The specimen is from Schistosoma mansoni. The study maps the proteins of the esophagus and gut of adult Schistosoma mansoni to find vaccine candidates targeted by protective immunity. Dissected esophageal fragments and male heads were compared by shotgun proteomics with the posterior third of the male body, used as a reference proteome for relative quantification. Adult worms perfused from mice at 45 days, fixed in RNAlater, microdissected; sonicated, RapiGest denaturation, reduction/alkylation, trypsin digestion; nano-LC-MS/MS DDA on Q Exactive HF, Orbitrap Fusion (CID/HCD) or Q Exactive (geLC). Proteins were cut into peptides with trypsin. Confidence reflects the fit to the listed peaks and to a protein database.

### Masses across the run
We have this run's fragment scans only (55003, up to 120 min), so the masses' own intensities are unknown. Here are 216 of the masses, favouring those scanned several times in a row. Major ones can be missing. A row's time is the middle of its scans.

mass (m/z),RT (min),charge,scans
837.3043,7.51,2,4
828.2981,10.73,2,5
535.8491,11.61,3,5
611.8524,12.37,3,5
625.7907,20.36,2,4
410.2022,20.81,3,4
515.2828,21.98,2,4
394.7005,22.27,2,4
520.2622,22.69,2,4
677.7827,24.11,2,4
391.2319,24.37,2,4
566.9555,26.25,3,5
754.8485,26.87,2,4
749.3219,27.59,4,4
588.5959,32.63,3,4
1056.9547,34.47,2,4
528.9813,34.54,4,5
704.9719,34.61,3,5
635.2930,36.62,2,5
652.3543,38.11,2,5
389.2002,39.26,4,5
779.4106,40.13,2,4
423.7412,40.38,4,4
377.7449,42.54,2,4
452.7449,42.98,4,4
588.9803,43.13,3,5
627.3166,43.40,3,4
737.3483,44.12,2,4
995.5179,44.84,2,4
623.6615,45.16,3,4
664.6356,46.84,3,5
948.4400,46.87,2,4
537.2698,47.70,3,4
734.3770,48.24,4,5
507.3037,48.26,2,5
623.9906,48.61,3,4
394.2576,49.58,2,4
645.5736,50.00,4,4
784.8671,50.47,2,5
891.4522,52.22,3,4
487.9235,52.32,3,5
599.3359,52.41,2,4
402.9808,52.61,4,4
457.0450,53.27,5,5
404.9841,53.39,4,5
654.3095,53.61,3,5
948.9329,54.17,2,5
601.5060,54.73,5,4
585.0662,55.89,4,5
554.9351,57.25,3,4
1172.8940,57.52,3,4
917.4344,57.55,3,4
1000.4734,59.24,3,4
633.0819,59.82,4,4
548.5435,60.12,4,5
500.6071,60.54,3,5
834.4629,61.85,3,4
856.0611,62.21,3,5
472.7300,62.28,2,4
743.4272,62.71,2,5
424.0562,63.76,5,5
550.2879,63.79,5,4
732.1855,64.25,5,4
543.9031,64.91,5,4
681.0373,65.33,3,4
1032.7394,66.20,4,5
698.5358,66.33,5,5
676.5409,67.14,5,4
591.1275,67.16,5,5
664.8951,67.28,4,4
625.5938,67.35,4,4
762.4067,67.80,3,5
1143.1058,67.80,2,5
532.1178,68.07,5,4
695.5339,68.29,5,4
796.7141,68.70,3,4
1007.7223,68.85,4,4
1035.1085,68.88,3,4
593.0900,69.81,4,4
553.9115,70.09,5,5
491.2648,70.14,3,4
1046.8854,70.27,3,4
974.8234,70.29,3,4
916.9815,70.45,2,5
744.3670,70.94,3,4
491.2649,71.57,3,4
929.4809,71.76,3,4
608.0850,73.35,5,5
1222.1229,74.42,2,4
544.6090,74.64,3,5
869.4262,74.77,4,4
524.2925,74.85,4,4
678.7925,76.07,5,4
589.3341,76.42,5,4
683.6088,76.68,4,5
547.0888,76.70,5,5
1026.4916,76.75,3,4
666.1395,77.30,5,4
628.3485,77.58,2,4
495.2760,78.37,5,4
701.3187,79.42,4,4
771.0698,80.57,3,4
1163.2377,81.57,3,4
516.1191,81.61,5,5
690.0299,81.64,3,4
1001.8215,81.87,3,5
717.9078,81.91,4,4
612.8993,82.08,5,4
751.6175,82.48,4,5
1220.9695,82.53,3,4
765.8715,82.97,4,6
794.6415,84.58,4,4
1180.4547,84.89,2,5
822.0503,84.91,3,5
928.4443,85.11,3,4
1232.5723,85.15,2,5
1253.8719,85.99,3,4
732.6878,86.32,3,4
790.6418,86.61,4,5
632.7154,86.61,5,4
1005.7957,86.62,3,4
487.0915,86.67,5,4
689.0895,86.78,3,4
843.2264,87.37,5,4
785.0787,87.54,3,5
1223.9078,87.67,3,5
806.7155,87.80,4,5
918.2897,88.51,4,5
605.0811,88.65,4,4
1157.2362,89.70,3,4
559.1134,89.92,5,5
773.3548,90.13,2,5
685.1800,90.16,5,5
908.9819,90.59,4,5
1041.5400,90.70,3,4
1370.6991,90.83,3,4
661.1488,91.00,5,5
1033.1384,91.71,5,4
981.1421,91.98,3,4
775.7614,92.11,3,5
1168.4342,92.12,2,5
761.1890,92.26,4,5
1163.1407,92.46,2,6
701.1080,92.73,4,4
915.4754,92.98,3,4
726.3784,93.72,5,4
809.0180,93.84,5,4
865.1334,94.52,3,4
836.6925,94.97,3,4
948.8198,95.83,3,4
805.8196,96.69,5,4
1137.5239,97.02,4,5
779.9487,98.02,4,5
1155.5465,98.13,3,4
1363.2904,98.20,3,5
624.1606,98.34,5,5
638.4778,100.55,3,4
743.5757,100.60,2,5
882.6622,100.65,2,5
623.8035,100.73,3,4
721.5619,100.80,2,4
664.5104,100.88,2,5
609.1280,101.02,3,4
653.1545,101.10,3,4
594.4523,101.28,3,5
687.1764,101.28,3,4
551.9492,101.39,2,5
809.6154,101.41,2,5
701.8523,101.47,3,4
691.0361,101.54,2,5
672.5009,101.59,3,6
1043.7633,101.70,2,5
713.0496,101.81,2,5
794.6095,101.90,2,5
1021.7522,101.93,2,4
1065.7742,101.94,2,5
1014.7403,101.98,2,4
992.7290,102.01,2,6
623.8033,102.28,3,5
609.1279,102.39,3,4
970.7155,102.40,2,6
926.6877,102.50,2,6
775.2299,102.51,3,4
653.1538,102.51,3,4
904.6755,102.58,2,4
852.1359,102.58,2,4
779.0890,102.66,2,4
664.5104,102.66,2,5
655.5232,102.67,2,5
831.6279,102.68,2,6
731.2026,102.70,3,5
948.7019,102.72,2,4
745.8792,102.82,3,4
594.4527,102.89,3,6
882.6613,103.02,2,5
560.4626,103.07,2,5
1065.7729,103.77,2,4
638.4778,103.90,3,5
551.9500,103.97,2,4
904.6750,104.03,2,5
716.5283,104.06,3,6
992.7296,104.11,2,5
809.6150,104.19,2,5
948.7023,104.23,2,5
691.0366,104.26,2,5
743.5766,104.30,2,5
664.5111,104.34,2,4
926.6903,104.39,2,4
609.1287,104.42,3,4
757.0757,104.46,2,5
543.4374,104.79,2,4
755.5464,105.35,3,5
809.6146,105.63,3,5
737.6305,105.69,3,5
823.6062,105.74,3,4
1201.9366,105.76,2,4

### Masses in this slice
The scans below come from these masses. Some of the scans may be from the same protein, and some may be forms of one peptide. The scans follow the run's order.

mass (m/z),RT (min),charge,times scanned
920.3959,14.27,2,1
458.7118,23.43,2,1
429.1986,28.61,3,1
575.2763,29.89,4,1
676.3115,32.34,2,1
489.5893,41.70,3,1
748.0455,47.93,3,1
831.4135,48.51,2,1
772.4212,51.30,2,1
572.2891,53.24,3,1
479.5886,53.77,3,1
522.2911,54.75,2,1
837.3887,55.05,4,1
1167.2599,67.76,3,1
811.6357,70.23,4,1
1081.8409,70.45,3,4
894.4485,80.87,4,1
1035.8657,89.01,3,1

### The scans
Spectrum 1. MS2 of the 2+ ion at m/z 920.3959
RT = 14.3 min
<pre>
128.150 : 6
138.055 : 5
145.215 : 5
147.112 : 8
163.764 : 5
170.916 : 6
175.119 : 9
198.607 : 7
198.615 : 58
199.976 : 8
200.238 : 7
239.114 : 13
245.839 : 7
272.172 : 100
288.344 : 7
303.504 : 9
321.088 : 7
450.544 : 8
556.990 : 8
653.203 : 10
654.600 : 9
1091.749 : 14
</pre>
Peak annotations: y1 = 175.119, b2 = 239.114, y2 = 272.172
Match: THNNDDDDVQGNKDPR 60%
From: Elongator complex protein 3 (G4M0F5), if the peptide is right

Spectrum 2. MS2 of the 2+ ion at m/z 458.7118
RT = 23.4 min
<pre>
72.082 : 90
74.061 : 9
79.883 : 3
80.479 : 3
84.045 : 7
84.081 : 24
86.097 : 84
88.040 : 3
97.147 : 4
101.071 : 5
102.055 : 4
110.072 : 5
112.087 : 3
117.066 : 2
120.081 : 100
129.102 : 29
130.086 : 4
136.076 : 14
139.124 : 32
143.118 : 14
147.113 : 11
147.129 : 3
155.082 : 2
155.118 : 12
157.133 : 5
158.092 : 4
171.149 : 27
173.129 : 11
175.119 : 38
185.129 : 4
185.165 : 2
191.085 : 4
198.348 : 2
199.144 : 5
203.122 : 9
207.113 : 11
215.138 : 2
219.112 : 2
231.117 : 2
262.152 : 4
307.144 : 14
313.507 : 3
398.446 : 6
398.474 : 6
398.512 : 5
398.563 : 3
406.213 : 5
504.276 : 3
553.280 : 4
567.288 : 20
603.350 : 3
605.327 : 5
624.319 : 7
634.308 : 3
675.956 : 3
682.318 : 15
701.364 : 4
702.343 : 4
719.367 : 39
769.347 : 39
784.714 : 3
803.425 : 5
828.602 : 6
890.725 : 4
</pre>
Peak annotations: imm. T = 74.061, imm. Q-NH3 = 84.045, imm. D = 88.040, imm. Q = 101.071, imm. R-NH3 = 112.087, imm. F = 120.081, imm. Y = 136.076, y1-NH3 = 158.092, y1 = 175.119, a2 = 207.113, y4 = 567.288, y5 = 682.318, y6 = 769.347
Match: FSDYQTR 95%
From: Putative talin (G4V654)

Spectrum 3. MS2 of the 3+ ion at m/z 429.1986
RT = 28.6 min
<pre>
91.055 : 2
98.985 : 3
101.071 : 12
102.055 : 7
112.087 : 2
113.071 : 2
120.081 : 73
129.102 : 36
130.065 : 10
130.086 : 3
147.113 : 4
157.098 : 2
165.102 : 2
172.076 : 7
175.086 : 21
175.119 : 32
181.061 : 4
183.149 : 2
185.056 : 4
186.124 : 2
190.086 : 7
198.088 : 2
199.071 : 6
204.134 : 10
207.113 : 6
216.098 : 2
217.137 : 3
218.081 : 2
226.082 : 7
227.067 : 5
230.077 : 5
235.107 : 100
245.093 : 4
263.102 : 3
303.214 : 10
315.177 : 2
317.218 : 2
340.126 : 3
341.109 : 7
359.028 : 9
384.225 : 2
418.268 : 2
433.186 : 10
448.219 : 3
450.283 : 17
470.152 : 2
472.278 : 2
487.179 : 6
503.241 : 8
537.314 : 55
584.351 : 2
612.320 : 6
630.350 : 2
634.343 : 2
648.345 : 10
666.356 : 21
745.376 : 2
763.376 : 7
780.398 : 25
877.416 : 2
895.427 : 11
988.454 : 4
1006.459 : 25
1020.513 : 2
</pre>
Peak annotations: imm. Q = 101.071, imm. E = 102.055, imm. R-NH3 = 112.087, imm. F = 120.081, y1 = 175.119, int. DN = 230.077, a2 = 235.107, b2-H2O = 245.093, b2 = 263.102, y2 = 303.214, y7++ = 448.219, y3 = 450.283, int. QDNE = 487.179, y8-H2O++ = 503.241, y4 = 537.314, y5-H2O = 648.345, y5 = 666.356, y6-NH3 = 763.376, y6 = 780.398, y7-H2O = 877.416, y7 = 895.427, y8-NH3 = 1006.459
Match: DFQDNESFKR 99%
From: Tetraspanin (G4VS95)
Probable second peptide in the scan: VPSAKPIKEESETIGK (4+), giving y1 = 147.113, y2 = 204.134, y3 = 317.218, y4 = 418.268, y6 = 634.343, y9 = 1020.513

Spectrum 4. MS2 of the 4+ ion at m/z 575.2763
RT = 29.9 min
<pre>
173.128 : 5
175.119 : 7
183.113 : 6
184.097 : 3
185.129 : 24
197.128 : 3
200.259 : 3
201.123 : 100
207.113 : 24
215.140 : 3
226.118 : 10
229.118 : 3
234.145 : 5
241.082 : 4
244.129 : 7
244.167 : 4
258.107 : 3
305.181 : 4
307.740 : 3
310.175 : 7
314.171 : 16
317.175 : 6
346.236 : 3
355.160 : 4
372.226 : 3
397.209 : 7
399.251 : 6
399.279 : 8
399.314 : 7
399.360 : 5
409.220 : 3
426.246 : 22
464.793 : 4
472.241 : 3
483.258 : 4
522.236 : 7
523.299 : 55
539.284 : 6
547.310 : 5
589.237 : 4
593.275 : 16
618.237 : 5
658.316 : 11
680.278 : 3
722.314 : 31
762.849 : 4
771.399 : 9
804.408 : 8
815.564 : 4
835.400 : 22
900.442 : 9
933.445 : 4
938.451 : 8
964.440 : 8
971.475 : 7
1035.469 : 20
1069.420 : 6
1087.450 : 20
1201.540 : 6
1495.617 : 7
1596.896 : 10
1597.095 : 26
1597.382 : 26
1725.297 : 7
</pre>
Peak annotations: a2 = 201.123, b2 = 229.118, y2 = 310.175, int. KDK = 372.226, y3 = 397.209, b4 = 472.241, y8 = 938.451, y16++ = 1035.469
Match: DIKDKEC(cam)WERPTTQNSYK 90%
From: Tetraspanin (G4VS95)

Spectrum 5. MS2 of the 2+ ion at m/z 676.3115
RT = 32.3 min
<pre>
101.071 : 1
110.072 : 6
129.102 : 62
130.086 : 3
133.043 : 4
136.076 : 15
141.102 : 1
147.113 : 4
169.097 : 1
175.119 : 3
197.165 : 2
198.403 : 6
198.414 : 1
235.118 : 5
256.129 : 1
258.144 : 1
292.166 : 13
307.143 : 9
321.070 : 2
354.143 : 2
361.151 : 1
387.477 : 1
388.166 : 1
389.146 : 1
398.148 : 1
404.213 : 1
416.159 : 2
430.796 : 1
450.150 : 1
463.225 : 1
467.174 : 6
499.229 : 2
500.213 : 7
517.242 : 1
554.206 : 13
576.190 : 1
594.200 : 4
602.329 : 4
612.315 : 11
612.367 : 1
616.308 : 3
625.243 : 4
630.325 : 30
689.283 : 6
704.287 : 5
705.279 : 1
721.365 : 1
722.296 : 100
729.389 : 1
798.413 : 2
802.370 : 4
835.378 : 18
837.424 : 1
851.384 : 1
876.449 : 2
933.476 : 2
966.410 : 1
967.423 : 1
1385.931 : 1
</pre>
Peak annotations: imm. Q = 101.071, y1-H2O = 129.102, y1-NH3 = 130.086, imm. C(cam) = 133.043, imm. Y = 136.076, int. PA-CO = 141.102, y1 = 147.113, int. PA = 169.097, int. PAS = 256.129, int. YK = 292.166, y2 = 307.143, int. C(cam)C(cam) = 321.070, a3 = 361.151, b3 = 389.146, int. PASC(cam) = 416.159, y3-NH3 = 450.150, y3 = 467.174, b4-H2O = 499.229, b4-NH3 = 500.213, b4 = 517.242, y4 = 554.206, int. PASC(cam)C(cam) = 576.190, a5 = 602.329, b5-H2O = 612.315, y5 = 625.243, b5 = 630.325, y6-H2O = 704.287, y6 = 722.296, b7 = 798.413, y7 = 835.378
Match: (pyro)-QNYKIPASC(cam)C(cam)K 99%
From: Tetraspanin (G4VS95)

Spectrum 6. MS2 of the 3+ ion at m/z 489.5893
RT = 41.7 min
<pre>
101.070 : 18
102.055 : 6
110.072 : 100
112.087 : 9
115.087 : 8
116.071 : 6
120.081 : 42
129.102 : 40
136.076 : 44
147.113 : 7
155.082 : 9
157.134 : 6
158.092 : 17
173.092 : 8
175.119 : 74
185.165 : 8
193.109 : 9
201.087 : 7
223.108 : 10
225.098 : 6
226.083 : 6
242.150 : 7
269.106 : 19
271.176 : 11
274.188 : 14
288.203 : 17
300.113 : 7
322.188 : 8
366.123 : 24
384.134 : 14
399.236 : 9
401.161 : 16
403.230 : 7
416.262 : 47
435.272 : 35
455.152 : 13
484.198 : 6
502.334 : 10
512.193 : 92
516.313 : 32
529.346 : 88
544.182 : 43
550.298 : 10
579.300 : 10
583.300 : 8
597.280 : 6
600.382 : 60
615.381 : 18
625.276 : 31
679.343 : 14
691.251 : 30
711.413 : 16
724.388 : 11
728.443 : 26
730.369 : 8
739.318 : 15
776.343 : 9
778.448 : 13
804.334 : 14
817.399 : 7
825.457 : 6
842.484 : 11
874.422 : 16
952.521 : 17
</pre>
Peak annotations: imm. Q = 101.070, imm. H = 110.072, imm. R-NH3 = 112.087, y1-NH3 = 158.092, y1 = 175.119, int. QL = 242.150, b2 = 269.106, y2-NH3 = 271.176, y2 = 288.203, b3-H2O = 366.123, b3 = 384.134, y3-NH3 = 399.236, y3 = 416.262, a4 = 484.198, b4 = 512.193, y4 = 529.346, a5 = 597.280, y5 = 600.382, b5 = 625.276, y6-NH3 = 711.413, y6 = 728.443, b6 = 739.318, y7-NH3 = 825.457, y7 = 842.484
Match: HMDQLNQAIQLR 99%
From: Putative talin (G4V654)
Probable second peptide in the scan: HSDDHGSFFNFR (3+), giving b2 = 225.098, y2 = 322.188, b4 = 455.152, y4 = 583.300, y5 = 730.369, y6 = 817.399, y7 = 874.422

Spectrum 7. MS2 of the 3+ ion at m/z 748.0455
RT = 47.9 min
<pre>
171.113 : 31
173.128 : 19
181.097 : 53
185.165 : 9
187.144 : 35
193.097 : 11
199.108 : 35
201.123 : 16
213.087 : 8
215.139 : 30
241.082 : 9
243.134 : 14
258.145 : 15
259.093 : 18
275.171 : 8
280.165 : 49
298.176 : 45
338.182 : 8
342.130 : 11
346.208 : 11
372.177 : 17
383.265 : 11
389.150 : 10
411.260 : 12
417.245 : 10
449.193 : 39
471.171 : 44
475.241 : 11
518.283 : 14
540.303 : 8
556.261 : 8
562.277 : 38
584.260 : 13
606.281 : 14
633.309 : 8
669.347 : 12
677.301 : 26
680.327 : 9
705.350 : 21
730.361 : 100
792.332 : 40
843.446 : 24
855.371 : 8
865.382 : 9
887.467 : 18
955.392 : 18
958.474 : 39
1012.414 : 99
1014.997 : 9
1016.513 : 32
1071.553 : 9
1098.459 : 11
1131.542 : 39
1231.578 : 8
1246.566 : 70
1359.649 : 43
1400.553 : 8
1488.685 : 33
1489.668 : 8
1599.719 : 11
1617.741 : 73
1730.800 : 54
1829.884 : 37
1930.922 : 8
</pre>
Peak annotations: a2 = 187.144, b2 = 215.139, y2-NH3 = 258.145, y2 = 275.171, int. PTV-H2O = 280.165, int. PTV = 298.176, y3 = 346.208, int. IEE = 372.177, int. PTVI = 411.260, y4 = 417.245, int. PTVIE = 540.303, int. PTVIEE = 669.347, y12++ = 680.327, y8 = 887.467, y9 = 1016.513, y10 = 1131.542, y11 = 1246.566, y12 = 1359.649, y13 = 1488.685, y14-H2O = 1599.719, y14 = 1617.741, y15 = 1730.800, y16 = 1829.884, y17 = 1930.922
Match: ITPTVIEEIDDENAREAAQK 99%
From: Tetraspanin (G4VS95)
Probable second peptide in the scan: SIHHMVC(cam)M(ox)C(cam)LDIPDEEIK (3+), giving b2 = 201.123, b3 = 338.182, b4 = 475.241, y4 = 518.283, b5 = 606.281, y5 = 633.309, b6 = 705.350, y6 = 730.361, y7 = 843.446, b7 = 865.382, y8 = 958.474, b8 = 1012.414, y9 = 1071.553, b11 = 1400.553

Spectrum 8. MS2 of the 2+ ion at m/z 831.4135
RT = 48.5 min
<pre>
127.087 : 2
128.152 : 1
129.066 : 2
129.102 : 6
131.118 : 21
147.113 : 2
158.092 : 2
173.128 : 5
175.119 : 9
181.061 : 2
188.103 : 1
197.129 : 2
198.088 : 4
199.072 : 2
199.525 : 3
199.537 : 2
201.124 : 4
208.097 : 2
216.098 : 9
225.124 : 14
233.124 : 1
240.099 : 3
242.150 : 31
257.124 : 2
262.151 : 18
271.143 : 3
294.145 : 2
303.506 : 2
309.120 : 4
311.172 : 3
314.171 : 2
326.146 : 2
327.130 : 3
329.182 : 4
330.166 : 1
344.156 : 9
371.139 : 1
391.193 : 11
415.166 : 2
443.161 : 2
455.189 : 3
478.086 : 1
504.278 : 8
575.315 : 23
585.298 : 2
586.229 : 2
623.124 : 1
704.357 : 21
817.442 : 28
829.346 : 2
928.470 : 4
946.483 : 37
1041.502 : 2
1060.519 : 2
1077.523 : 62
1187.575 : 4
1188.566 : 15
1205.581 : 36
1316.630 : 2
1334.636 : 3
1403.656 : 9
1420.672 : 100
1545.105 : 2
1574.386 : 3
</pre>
Peak annotations: y1-NH3 = 158.092, y1 = 175.119, int. QS-CO = 188.103, int. QS-H2O = 198.088, int. QS = 216.098, b2-NH3 = 225.124, b2 = 242.150, int. QQ = 257.124, y2 = 262.151, b3-H2O = 311.172, int. LEA = 314.171, int. QSQ-H2O = 326.146, b3 = 329.182, int. LES = 330.166, int. QSQ = 344.156, y3 = 391.193, y4 = 504.278, y5 = 575.315, b5 = 585.298, y6 = 704.357, y7 = 817.442, y8-H2O = 928.470, y8 = 946.483, y9 = 1077.523, y10-H2O = 1187.575, y10-NH3 = 1188.566, y10 = 1205.581, y12-NH3 = 1403.656, y12 = 1420.672
Match: IQSQQMELEALESR 99%
From: Putative talin (G4V654)

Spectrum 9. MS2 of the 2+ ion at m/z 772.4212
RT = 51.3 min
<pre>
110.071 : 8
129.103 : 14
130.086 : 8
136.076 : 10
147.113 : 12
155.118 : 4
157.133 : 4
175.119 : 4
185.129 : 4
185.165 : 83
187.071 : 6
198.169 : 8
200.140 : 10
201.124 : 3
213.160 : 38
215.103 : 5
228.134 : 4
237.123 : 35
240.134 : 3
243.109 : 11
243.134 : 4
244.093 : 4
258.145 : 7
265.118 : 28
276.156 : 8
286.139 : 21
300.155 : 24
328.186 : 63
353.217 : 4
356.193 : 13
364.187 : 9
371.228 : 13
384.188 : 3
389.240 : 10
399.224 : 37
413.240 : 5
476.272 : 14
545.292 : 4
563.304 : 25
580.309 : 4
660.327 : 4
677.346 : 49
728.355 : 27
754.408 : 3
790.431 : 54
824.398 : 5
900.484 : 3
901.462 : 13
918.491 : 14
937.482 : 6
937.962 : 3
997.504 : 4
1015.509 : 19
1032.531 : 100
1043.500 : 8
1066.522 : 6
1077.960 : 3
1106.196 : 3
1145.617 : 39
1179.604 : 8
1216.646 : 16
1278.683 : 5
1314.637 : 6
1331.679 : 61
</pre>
Peak annotations: y1-H2O = 129.103, y1-NH3 = 130.086, y1 = 147.113, int. AI-CO = 157.133, int. AI = 185.129, a2 = 185.165, int. DA = 187.071, int. IN-CO = 200.140, int. SL = 201.124, b2 = 213.160, int. VD = 215.103, int. IN = 228.134, int. NQ = 243.109, int. LE = 243.134, y2-H2O = 258.145, y2 = 276.156, int. VDA = 286.139, int. DAI = 300.155, b3 = 328.186, int. INQ = 356.193, y3-H2O = 371.228, y3 = 389.240, b4 = 399.224, y4 = 476.272, y5-H2O = 545.292, y5 = 563.304, y6 = 677.346, b7 = 754.408, y7 = 790.431, y8-H2O = 900.484, y8-NH3 = 901.462, y8 = 918.491, y9-NH3 = 1015.509, y9 = 1032.531, y10 = 1145.617, y11 = 1216.646, y12 = 1331.679
Match: IVDAINQLNSSLEK 99%
From: Putative talin (G4V654)

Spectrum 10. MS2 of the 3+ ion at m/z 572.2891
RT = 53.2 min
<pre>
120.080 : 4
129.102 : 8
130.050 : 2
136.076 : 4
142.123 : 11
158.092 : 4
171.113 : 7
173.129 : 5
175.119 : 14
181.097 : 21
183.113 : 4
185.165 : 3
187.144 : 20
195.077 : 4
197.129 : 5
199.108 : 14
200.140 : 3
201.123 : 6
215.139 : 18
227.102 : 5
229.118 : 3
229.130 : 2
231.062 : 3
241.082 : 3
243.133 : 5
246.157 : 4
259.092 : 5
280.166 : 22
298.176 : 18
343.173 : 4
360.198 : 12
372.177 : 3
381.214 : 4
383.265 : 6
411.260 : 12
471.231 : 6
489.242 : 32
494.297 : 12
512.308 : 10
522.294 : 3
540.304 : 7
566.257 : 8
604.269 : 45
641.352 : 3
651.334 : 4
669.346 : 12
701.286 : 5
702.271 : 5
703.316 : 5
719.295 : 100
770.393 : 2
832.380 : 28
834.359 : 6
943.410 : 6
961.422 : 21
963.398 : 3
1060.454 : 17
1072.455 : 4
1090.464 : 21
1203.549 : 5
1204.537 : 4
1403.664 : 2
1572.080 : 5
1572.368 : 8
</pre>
Relative to scan 7, this peptide measures about 527.27 Da lighter. Recurring here: scan 7's b2. Shifted by that mass: scan 7's y8 to 360.198 (y3 here), y9 to 489.242 (y4 here), y10 to 604.269 (y5 here), y11 to 719.295 (y6 here), y12 to 832.380 (y7 here).
Peak annotations: y1-NH3 = 158.092, int. TP-CO = 171.113, int. TV-CO = 173.129, y1 = 175.119, int. TP-H2O = 181.097, int. TV-H2O = 183.113, a2 = 187.144, b2-H2O = 197.129, int. TP = 199.108, int. TV = 201.123, b2 = 215.139, int. ID = 229.118, y2-NH3 = 229.130, int. DD = 231.062, int. EE-H2O = 241.082, int. IE = 243.133, y2 = 246.157, int. EE = 259.092, int. PTV-H2O = 280.166, int. PTV = 298.176, y3-NH3 = 343.173, y3 = 360.198, int. IEE = 372.177, int. PTVI = 411.260, y4-H2O = 471.231, y4 = 489.242, b5-H2O = 494.297, b5 = 512.308, int. PTVIE = 540.304, y5 = 604.269, int. PTVIEE = 669.346, y6-H2O = 701.286, y6-NH3 = 702.271, y6 = 719.295, y7 = 832.380, y8-H2O = 943.410, y8 = 961.422, y9-H2O = 1072.455, y9 = 1090.464, y10 = 1203.549, y12 = 1403.664
Match: ITPTVIEEIDDENAR 99%
From: Tetraspanin (G4VS95)

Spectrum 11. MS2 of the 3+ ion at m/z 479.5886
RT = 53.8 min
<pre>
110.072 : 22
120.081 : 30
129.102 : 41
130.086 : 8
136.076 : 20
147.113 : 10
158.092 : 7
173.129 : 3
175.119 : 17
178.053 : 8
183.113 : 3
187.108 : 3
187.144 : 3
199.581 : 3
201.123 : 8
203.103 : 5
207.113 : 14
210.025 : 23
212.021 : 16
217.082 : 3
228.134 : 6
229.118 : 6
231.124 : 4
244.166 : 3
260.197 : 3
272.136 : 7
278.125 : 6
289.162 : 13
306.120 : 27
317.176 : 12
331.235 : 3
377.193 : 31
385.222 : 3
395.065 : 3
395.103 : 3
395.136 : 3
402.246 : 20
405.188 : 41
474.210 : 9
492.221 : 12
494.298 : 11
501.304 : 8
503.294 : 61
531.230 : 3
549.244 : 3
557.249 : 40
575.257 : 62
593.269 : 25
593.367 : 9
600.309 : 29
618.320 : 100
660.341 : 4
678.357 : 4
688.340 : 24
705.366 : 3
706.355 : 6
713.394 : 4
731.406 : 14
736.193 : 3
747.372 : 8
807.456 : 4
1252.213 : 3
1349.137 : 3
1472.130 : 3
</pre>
Peak annotations: imm. H = 110.072, y1-NH3 = 158.092, y1 = 175.119, int. VS = 187.108, int. ID-CO = 201.123, int. DT = 217.082, int. LN = 228.134, int. ID = 229.118, y2-NH3 = 272.136, a3 = 278.125, y2 = 289.162, b3 = 306.120, a4 = 377.193, y3-NH3 = 385.222, y3 = 402.246, b4 = 405.188, b5-H2O = 474.210, b5 = 492.221, y4 = 503.294, b6-H2O = 575.257, b6 = 593.269, y5-H2O = 600.309, y5 = 618.320, a7 = 678.357, b7-H2O = 688.340, b7 = 706.355, y6-H2O = 713.394, y6 = 731.406
Match: (pyro)-QGHVSTLIDTLNR 99%
From: Putative talin (G4V654)
Probable second peptide in the scan: KTVTAMDVVYALK (3+), giving y1 = 147.113, y2 = 260.197, y3 = 331.235, y4 = 494.298, b5 = 501.304, y5 = 593.367, b7 = 747.372, y7 = 807.456

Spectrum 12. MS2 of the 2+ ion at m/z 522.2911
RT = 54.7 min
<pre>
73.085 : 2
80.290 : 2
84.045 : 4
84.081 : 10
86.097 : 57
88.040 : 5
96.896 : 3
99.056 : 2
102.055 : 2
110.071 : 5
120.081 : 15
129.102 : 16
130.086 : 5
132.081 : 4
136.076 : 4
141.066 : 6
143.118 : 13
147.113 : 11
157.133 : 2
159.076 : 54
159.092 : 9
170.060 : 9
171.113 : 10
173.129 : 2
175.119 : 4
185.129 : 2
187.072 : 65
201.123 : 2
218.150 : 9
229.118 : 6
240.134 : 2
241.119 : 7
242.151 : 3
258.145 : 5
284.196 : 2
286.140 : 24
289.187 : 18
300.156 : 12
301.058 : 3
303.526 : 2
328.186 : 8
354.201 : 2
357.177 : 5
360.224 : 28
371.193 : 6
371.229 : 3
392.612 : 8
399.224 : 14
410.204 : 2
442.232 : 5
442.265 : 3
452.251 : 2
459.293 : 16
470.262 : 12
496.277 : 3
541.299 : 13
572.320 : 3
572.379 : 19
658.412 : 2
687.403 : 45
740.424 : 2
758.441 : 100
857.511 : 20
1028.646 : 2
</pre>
Peak annotations: imm. K-NH3 = 84.081, imm. L/I = 86.097, a1 = 88.040, y1-H2O = 129.102, y1-NH3 = 130.086, int. AV-CO = 143.118, y1 = 147.113, a2 = 159.076, int. AV = 171.113, b2 = 187.072, y2-NH3 = 201.123, y2 = 218.150, int. DL = 229.118, int. AVA = 242.151, a3 = 258.145, int. LVA = 284.196, b3 = 286.140, y3 = 289.187, int. ADL = 300.156, int. DLV = 328.186, b4 = 357.177, y4 = 360.224, int. VADL = 399.224, y5-NH3 = 442.265, y5 = 459.293, y6 = 572.379, y7 = 687.403, y8-H2O = 740.424, y8 = 758.441, y9 = 857.511
Match: DAVADLVAAAK 99%
From: Putative talin (G4V654)

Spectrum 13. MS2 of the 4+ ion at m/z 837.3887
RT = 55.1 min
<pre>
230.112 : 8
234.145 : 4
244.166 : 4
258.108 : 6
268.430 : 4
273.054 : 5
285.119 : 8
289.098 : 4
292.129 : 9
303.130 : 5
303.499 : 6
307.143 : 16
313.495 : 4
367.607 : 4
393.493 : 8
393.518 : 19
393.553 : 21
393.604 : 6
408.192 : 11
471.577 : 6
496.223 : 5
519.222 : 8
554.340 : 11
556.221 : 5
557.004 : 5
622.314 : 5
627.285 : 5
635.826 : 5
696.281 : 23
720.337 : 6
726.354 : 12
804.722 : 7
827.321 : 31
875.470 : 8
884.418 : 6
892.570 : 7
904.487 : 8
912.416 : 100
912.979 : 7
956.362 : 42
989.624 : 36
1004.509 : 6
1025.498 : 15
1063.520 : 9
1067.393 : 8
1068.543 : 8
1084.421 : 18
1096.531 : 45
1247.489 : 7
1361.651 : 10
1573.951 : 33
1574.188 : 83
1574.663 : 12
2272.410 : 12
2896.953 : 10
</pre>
Peak annotations: int. TQ = 230.112, int. QE = 258.108, int. C(cam)Q = 289.098, int. YQ = 292.129, y2 = 307.143, y3 = 408.192, y4-NH3 = 519.222, y5 = 696.281, b7 = 726.354, y6 = 827.321, b24+++ = 884.418, b9 = 912.416, b18-H2O++ = 912.979, y7 = 956.362, b10 = 1025.498, y8-NH3 = 1067.393, a11 = 1068.543, y8 = 1084.421, b11 = 1096.531, y9 = 1247.489
Match: ARQPASDGEIAPLAHNLTQEYQEMC(cam)QTC(cam)K 90%
From: Putative talin (G4V654)

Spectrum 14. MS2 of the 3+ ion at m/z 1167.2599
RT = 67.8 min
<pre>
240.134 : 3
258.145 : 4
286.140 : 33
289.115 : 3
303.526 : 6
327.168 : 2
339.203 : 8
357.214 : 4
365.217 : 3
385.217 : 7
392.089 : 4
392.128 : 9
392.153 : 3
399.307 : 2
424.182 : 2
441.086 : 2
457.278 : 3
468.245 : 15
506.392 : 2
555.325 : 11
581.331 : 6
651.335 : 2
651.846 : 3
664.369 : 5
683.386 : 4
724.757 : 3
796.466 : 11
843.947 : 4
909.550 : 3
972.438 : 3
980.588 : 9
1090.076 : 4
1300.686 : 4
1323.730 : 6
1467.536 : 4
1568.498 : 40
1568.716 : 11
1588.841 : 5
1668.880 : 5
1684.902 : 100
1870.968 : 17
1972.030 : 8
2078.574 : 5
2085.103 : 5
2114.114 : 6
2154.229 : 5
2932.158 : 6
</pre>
Peak annotations: a3 = 258.145, b3 = 286.140, int. SNS = 289.115, int. PQI = 339.203, y3 = 385.217, int. PQIE = 468.245, y5 = 555.325, int. PQIEI = 581.331, y6 = 683.386, y7 = 796.466, y8 = 909.550, y9 = 980.588, y12 = 1323.730, y15 = 1684.902, y16 = 1870.968, y17 = 1972.030, y18 = 2085.103
Match: GDIVSNSSTSPQIEITWPTYTNQALLQGIHTK 90%
From: Putative talin (G4V654)

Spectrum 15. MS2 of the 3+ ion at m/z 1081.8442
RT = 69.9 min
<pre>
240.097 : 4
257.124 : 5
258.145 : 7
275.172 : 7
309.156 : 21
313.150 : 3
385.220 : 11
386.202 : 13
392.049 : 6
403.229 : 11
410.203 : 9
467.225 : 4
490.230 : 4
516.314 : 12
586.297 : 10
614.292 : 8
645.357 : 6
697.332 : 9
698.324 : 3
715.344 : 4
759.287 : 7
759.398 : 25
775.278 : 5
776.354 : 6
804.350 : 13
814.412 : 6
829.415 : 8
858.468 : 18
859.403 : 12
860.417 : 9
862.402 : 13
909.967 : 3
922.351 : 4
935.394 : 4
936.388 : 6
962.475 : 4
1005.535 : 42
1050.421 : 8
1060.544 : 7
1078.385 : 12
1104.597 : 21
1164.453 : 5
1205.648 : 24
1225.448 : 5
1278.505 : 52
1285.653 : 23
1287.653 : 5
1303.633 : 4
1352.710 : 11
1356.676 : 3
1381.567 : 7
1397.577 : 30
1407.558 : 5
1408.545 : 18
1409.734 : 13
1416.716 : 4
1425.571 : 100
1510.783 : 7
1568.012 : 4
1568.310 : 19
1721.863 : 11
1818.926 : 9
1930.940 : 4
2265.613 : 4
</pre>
Peak annotations: int. QQ = 257.124, y2-NH3 = 258.145, y2 = 275.172, int. PPN = 309.156, int. PNT = 313.150, y3-H2O = 385.220, y3-NH3 = 386.202, y3 = 403.229, int. PPNT = 410.203, int. PPNTG = 467.225, int. FVNE = 490.230, y4 = 516.314, int. PPNTGF = 614.292, y5 = 645.357, y6 = 759.398, a7 = 776.354, b7 = 804.350, y7 = 858.468, y16++ = 909.967, b8 = 935.394, y8 = 1005.535, b9 = 1050.421, y9 = 1104.597, b10 = 1164.453, y10 = 1205.648, b11 = 1278.505, y11 = 1352.710, a12 = 1397.577, b12-H2O = 1407.558, b12-NH3 = 1408.545, y12 = 1409.734, b12 = 1425.571, y13 = 1510.783, y15 = 1721.863, y16 = 1818.926
Match: SITSDYHMDNNFPPNTGFTVFVNEIQQK 99%
From: Tetraspanin (G4VS95)

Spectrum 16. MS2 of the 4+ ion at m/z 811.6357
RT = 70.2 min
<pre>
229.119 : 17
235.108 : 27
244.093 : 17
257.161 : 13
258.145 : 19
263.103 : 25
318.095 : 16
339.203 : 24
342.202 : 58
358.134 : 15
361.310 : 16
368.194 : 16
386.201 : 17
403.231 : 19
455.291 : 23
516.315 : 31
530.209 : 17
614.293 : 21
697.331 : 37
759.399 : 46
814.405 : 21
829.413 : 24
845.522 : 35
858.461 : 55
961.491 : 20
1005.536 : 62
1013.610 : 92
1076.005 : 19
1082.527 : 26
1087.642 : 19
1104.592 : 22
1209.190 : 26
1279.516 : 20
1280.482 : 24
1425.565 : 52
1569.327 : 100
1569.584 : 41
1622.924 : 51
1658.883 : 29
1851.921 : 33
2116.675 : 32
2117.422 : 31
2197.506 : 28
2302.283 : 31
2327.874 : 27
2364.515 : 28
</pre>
Same neutral mass as scan 15, at another charge and at about the same time. Recurring here: scan 15's b12, y3, y4, y6, y7, y8 and y9.
Peak annotations: y2-H2O = 257.161, y2-NH3 = 258.145, y3-NH3 = 386.201, y3 = 403.231, y4 = 516.315, int. PPNTGF = 614.293, y6 = 759.399, y7 = 858.461, y8 = 1005.536, y9 = 1104.592, b12 = 1425.565
Match: SITSDYHMDNNFPPNTGFTVFVNEIQQK 90%
From: Tetraspanin (G4VS95)

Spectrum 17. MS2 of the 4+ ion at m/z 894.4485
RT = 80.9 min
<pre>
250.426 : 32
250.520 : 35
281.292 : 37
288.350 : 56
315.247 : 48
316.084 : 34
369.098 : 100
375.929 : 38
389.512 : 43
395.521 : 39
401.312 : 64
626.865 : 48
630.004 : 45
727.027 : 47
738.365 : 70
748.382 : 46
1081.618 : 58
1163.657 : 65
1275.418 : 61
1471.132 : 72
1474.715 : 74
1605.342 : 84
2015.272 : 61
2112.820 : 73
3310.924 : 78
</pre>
Peak annotations: no assignments
Match: no reliable match

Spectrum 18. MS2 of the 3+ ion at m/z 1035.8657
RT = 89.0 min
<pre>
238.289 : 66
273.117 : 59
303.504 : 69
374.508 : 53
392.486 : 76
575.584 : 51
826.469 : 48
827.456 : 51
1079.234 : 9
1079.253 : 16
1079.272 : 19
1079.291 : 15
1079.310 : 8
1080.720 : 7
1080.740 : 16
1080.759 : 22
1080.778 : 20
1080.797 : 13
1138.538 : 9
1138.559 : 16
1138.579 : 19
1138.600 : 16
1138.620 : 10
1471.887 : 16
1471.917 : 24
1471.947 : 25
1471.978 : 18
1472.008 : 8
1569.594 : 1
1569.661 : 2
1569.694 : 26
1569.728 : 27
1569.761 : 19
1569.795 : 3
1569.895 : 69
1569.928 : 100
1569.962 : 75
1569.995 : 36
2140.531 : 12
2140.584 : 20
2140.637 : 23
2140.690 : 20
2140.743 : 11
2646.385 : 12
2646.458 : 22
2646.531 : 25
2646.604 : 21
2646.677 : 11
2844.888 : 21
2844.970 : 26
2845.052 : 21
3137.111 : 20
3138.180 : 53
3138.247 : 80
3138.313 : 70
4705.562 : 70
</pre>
Peak annotations: no assignments
Match: no peptide assigned

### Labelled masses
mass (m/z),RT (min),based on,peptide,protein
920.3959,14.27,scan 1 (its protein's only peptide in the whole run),THNNDDDDVQGNKDPR (uncertain),"Elongator complex protein 3 (G4M0F5), if the peptide is right (rests on one peptide)"
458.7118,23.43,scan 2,FSDYQTR,Putative talin (G4V654)
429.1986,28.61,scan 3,DFQDNESFKR,Tetraspanin (G4VS95)
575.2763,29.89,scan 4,DIKDKEC(cam)WERPTTQNSYK,Tetraspanin (G4VS95)
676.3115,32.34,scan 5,(pyro)-QNYKIPASC(cam)C(cam)K,Tetraspanin (G4VS95)
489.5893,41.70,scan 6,HMDQLNQAIQLR,Putative talin (G4V654)
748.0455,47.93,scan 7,ITPTVIEEIDDENAREAAQK,Tetraspanin (G4VS95)
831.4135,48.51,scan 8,IQSQQMELEALESR,Putative talin (G4V654)
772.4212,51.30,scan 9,IVDAINQLNSSLEK,Putative talin (G4V654)
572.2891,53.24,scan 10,ITPTVIEEIDDENAR,Tetraspanin (G4VS95)
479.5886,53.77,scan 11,(pyro)-QGHVSTLIDTLNR,Putative talin (G4V654)
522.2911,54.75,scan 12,DAVADLVAAAK,Putative talin (G4V654)
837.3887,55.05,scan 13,ARQPASDGEIAPLAHNLTQEYQEMC(cam)QTC(cam)K,Putative talin (G4V654)
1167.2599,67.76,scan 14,GDIVSNSSTSPQIEITWPTYTNQALLQGIHTK,Putative talin (G4V654)
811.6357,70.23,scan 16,SITSDYHMDNNFPPNTGFTVFVNEIQQK,Tetraspanin (G4VS95)
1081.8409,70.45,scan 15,SITSDYHMDNNFPPNTGFTVFVNEIQQK,Tetraspanin (G4VS95)
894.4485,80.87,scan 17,unknown,-
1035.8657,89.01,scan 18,unknown,-

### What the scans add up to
- Scans 2, 6, 8, 9, 11, 12, 13 and 14: 8 peptides of Putative talin (G4V654). These scans cover residues 2043-2055, 2072-2078, 2085-2125, 2525-2535, 2685-2698, 2863-2894 and 2897-2910 of its 2917 residues.
- Scans 3, 4, 5, 7, 10, 15 and 16: 6 peptides of Tetraspanin (G4VS95). These scans cover residues 42-61, 142-169 and 180-218 of its 270 residues.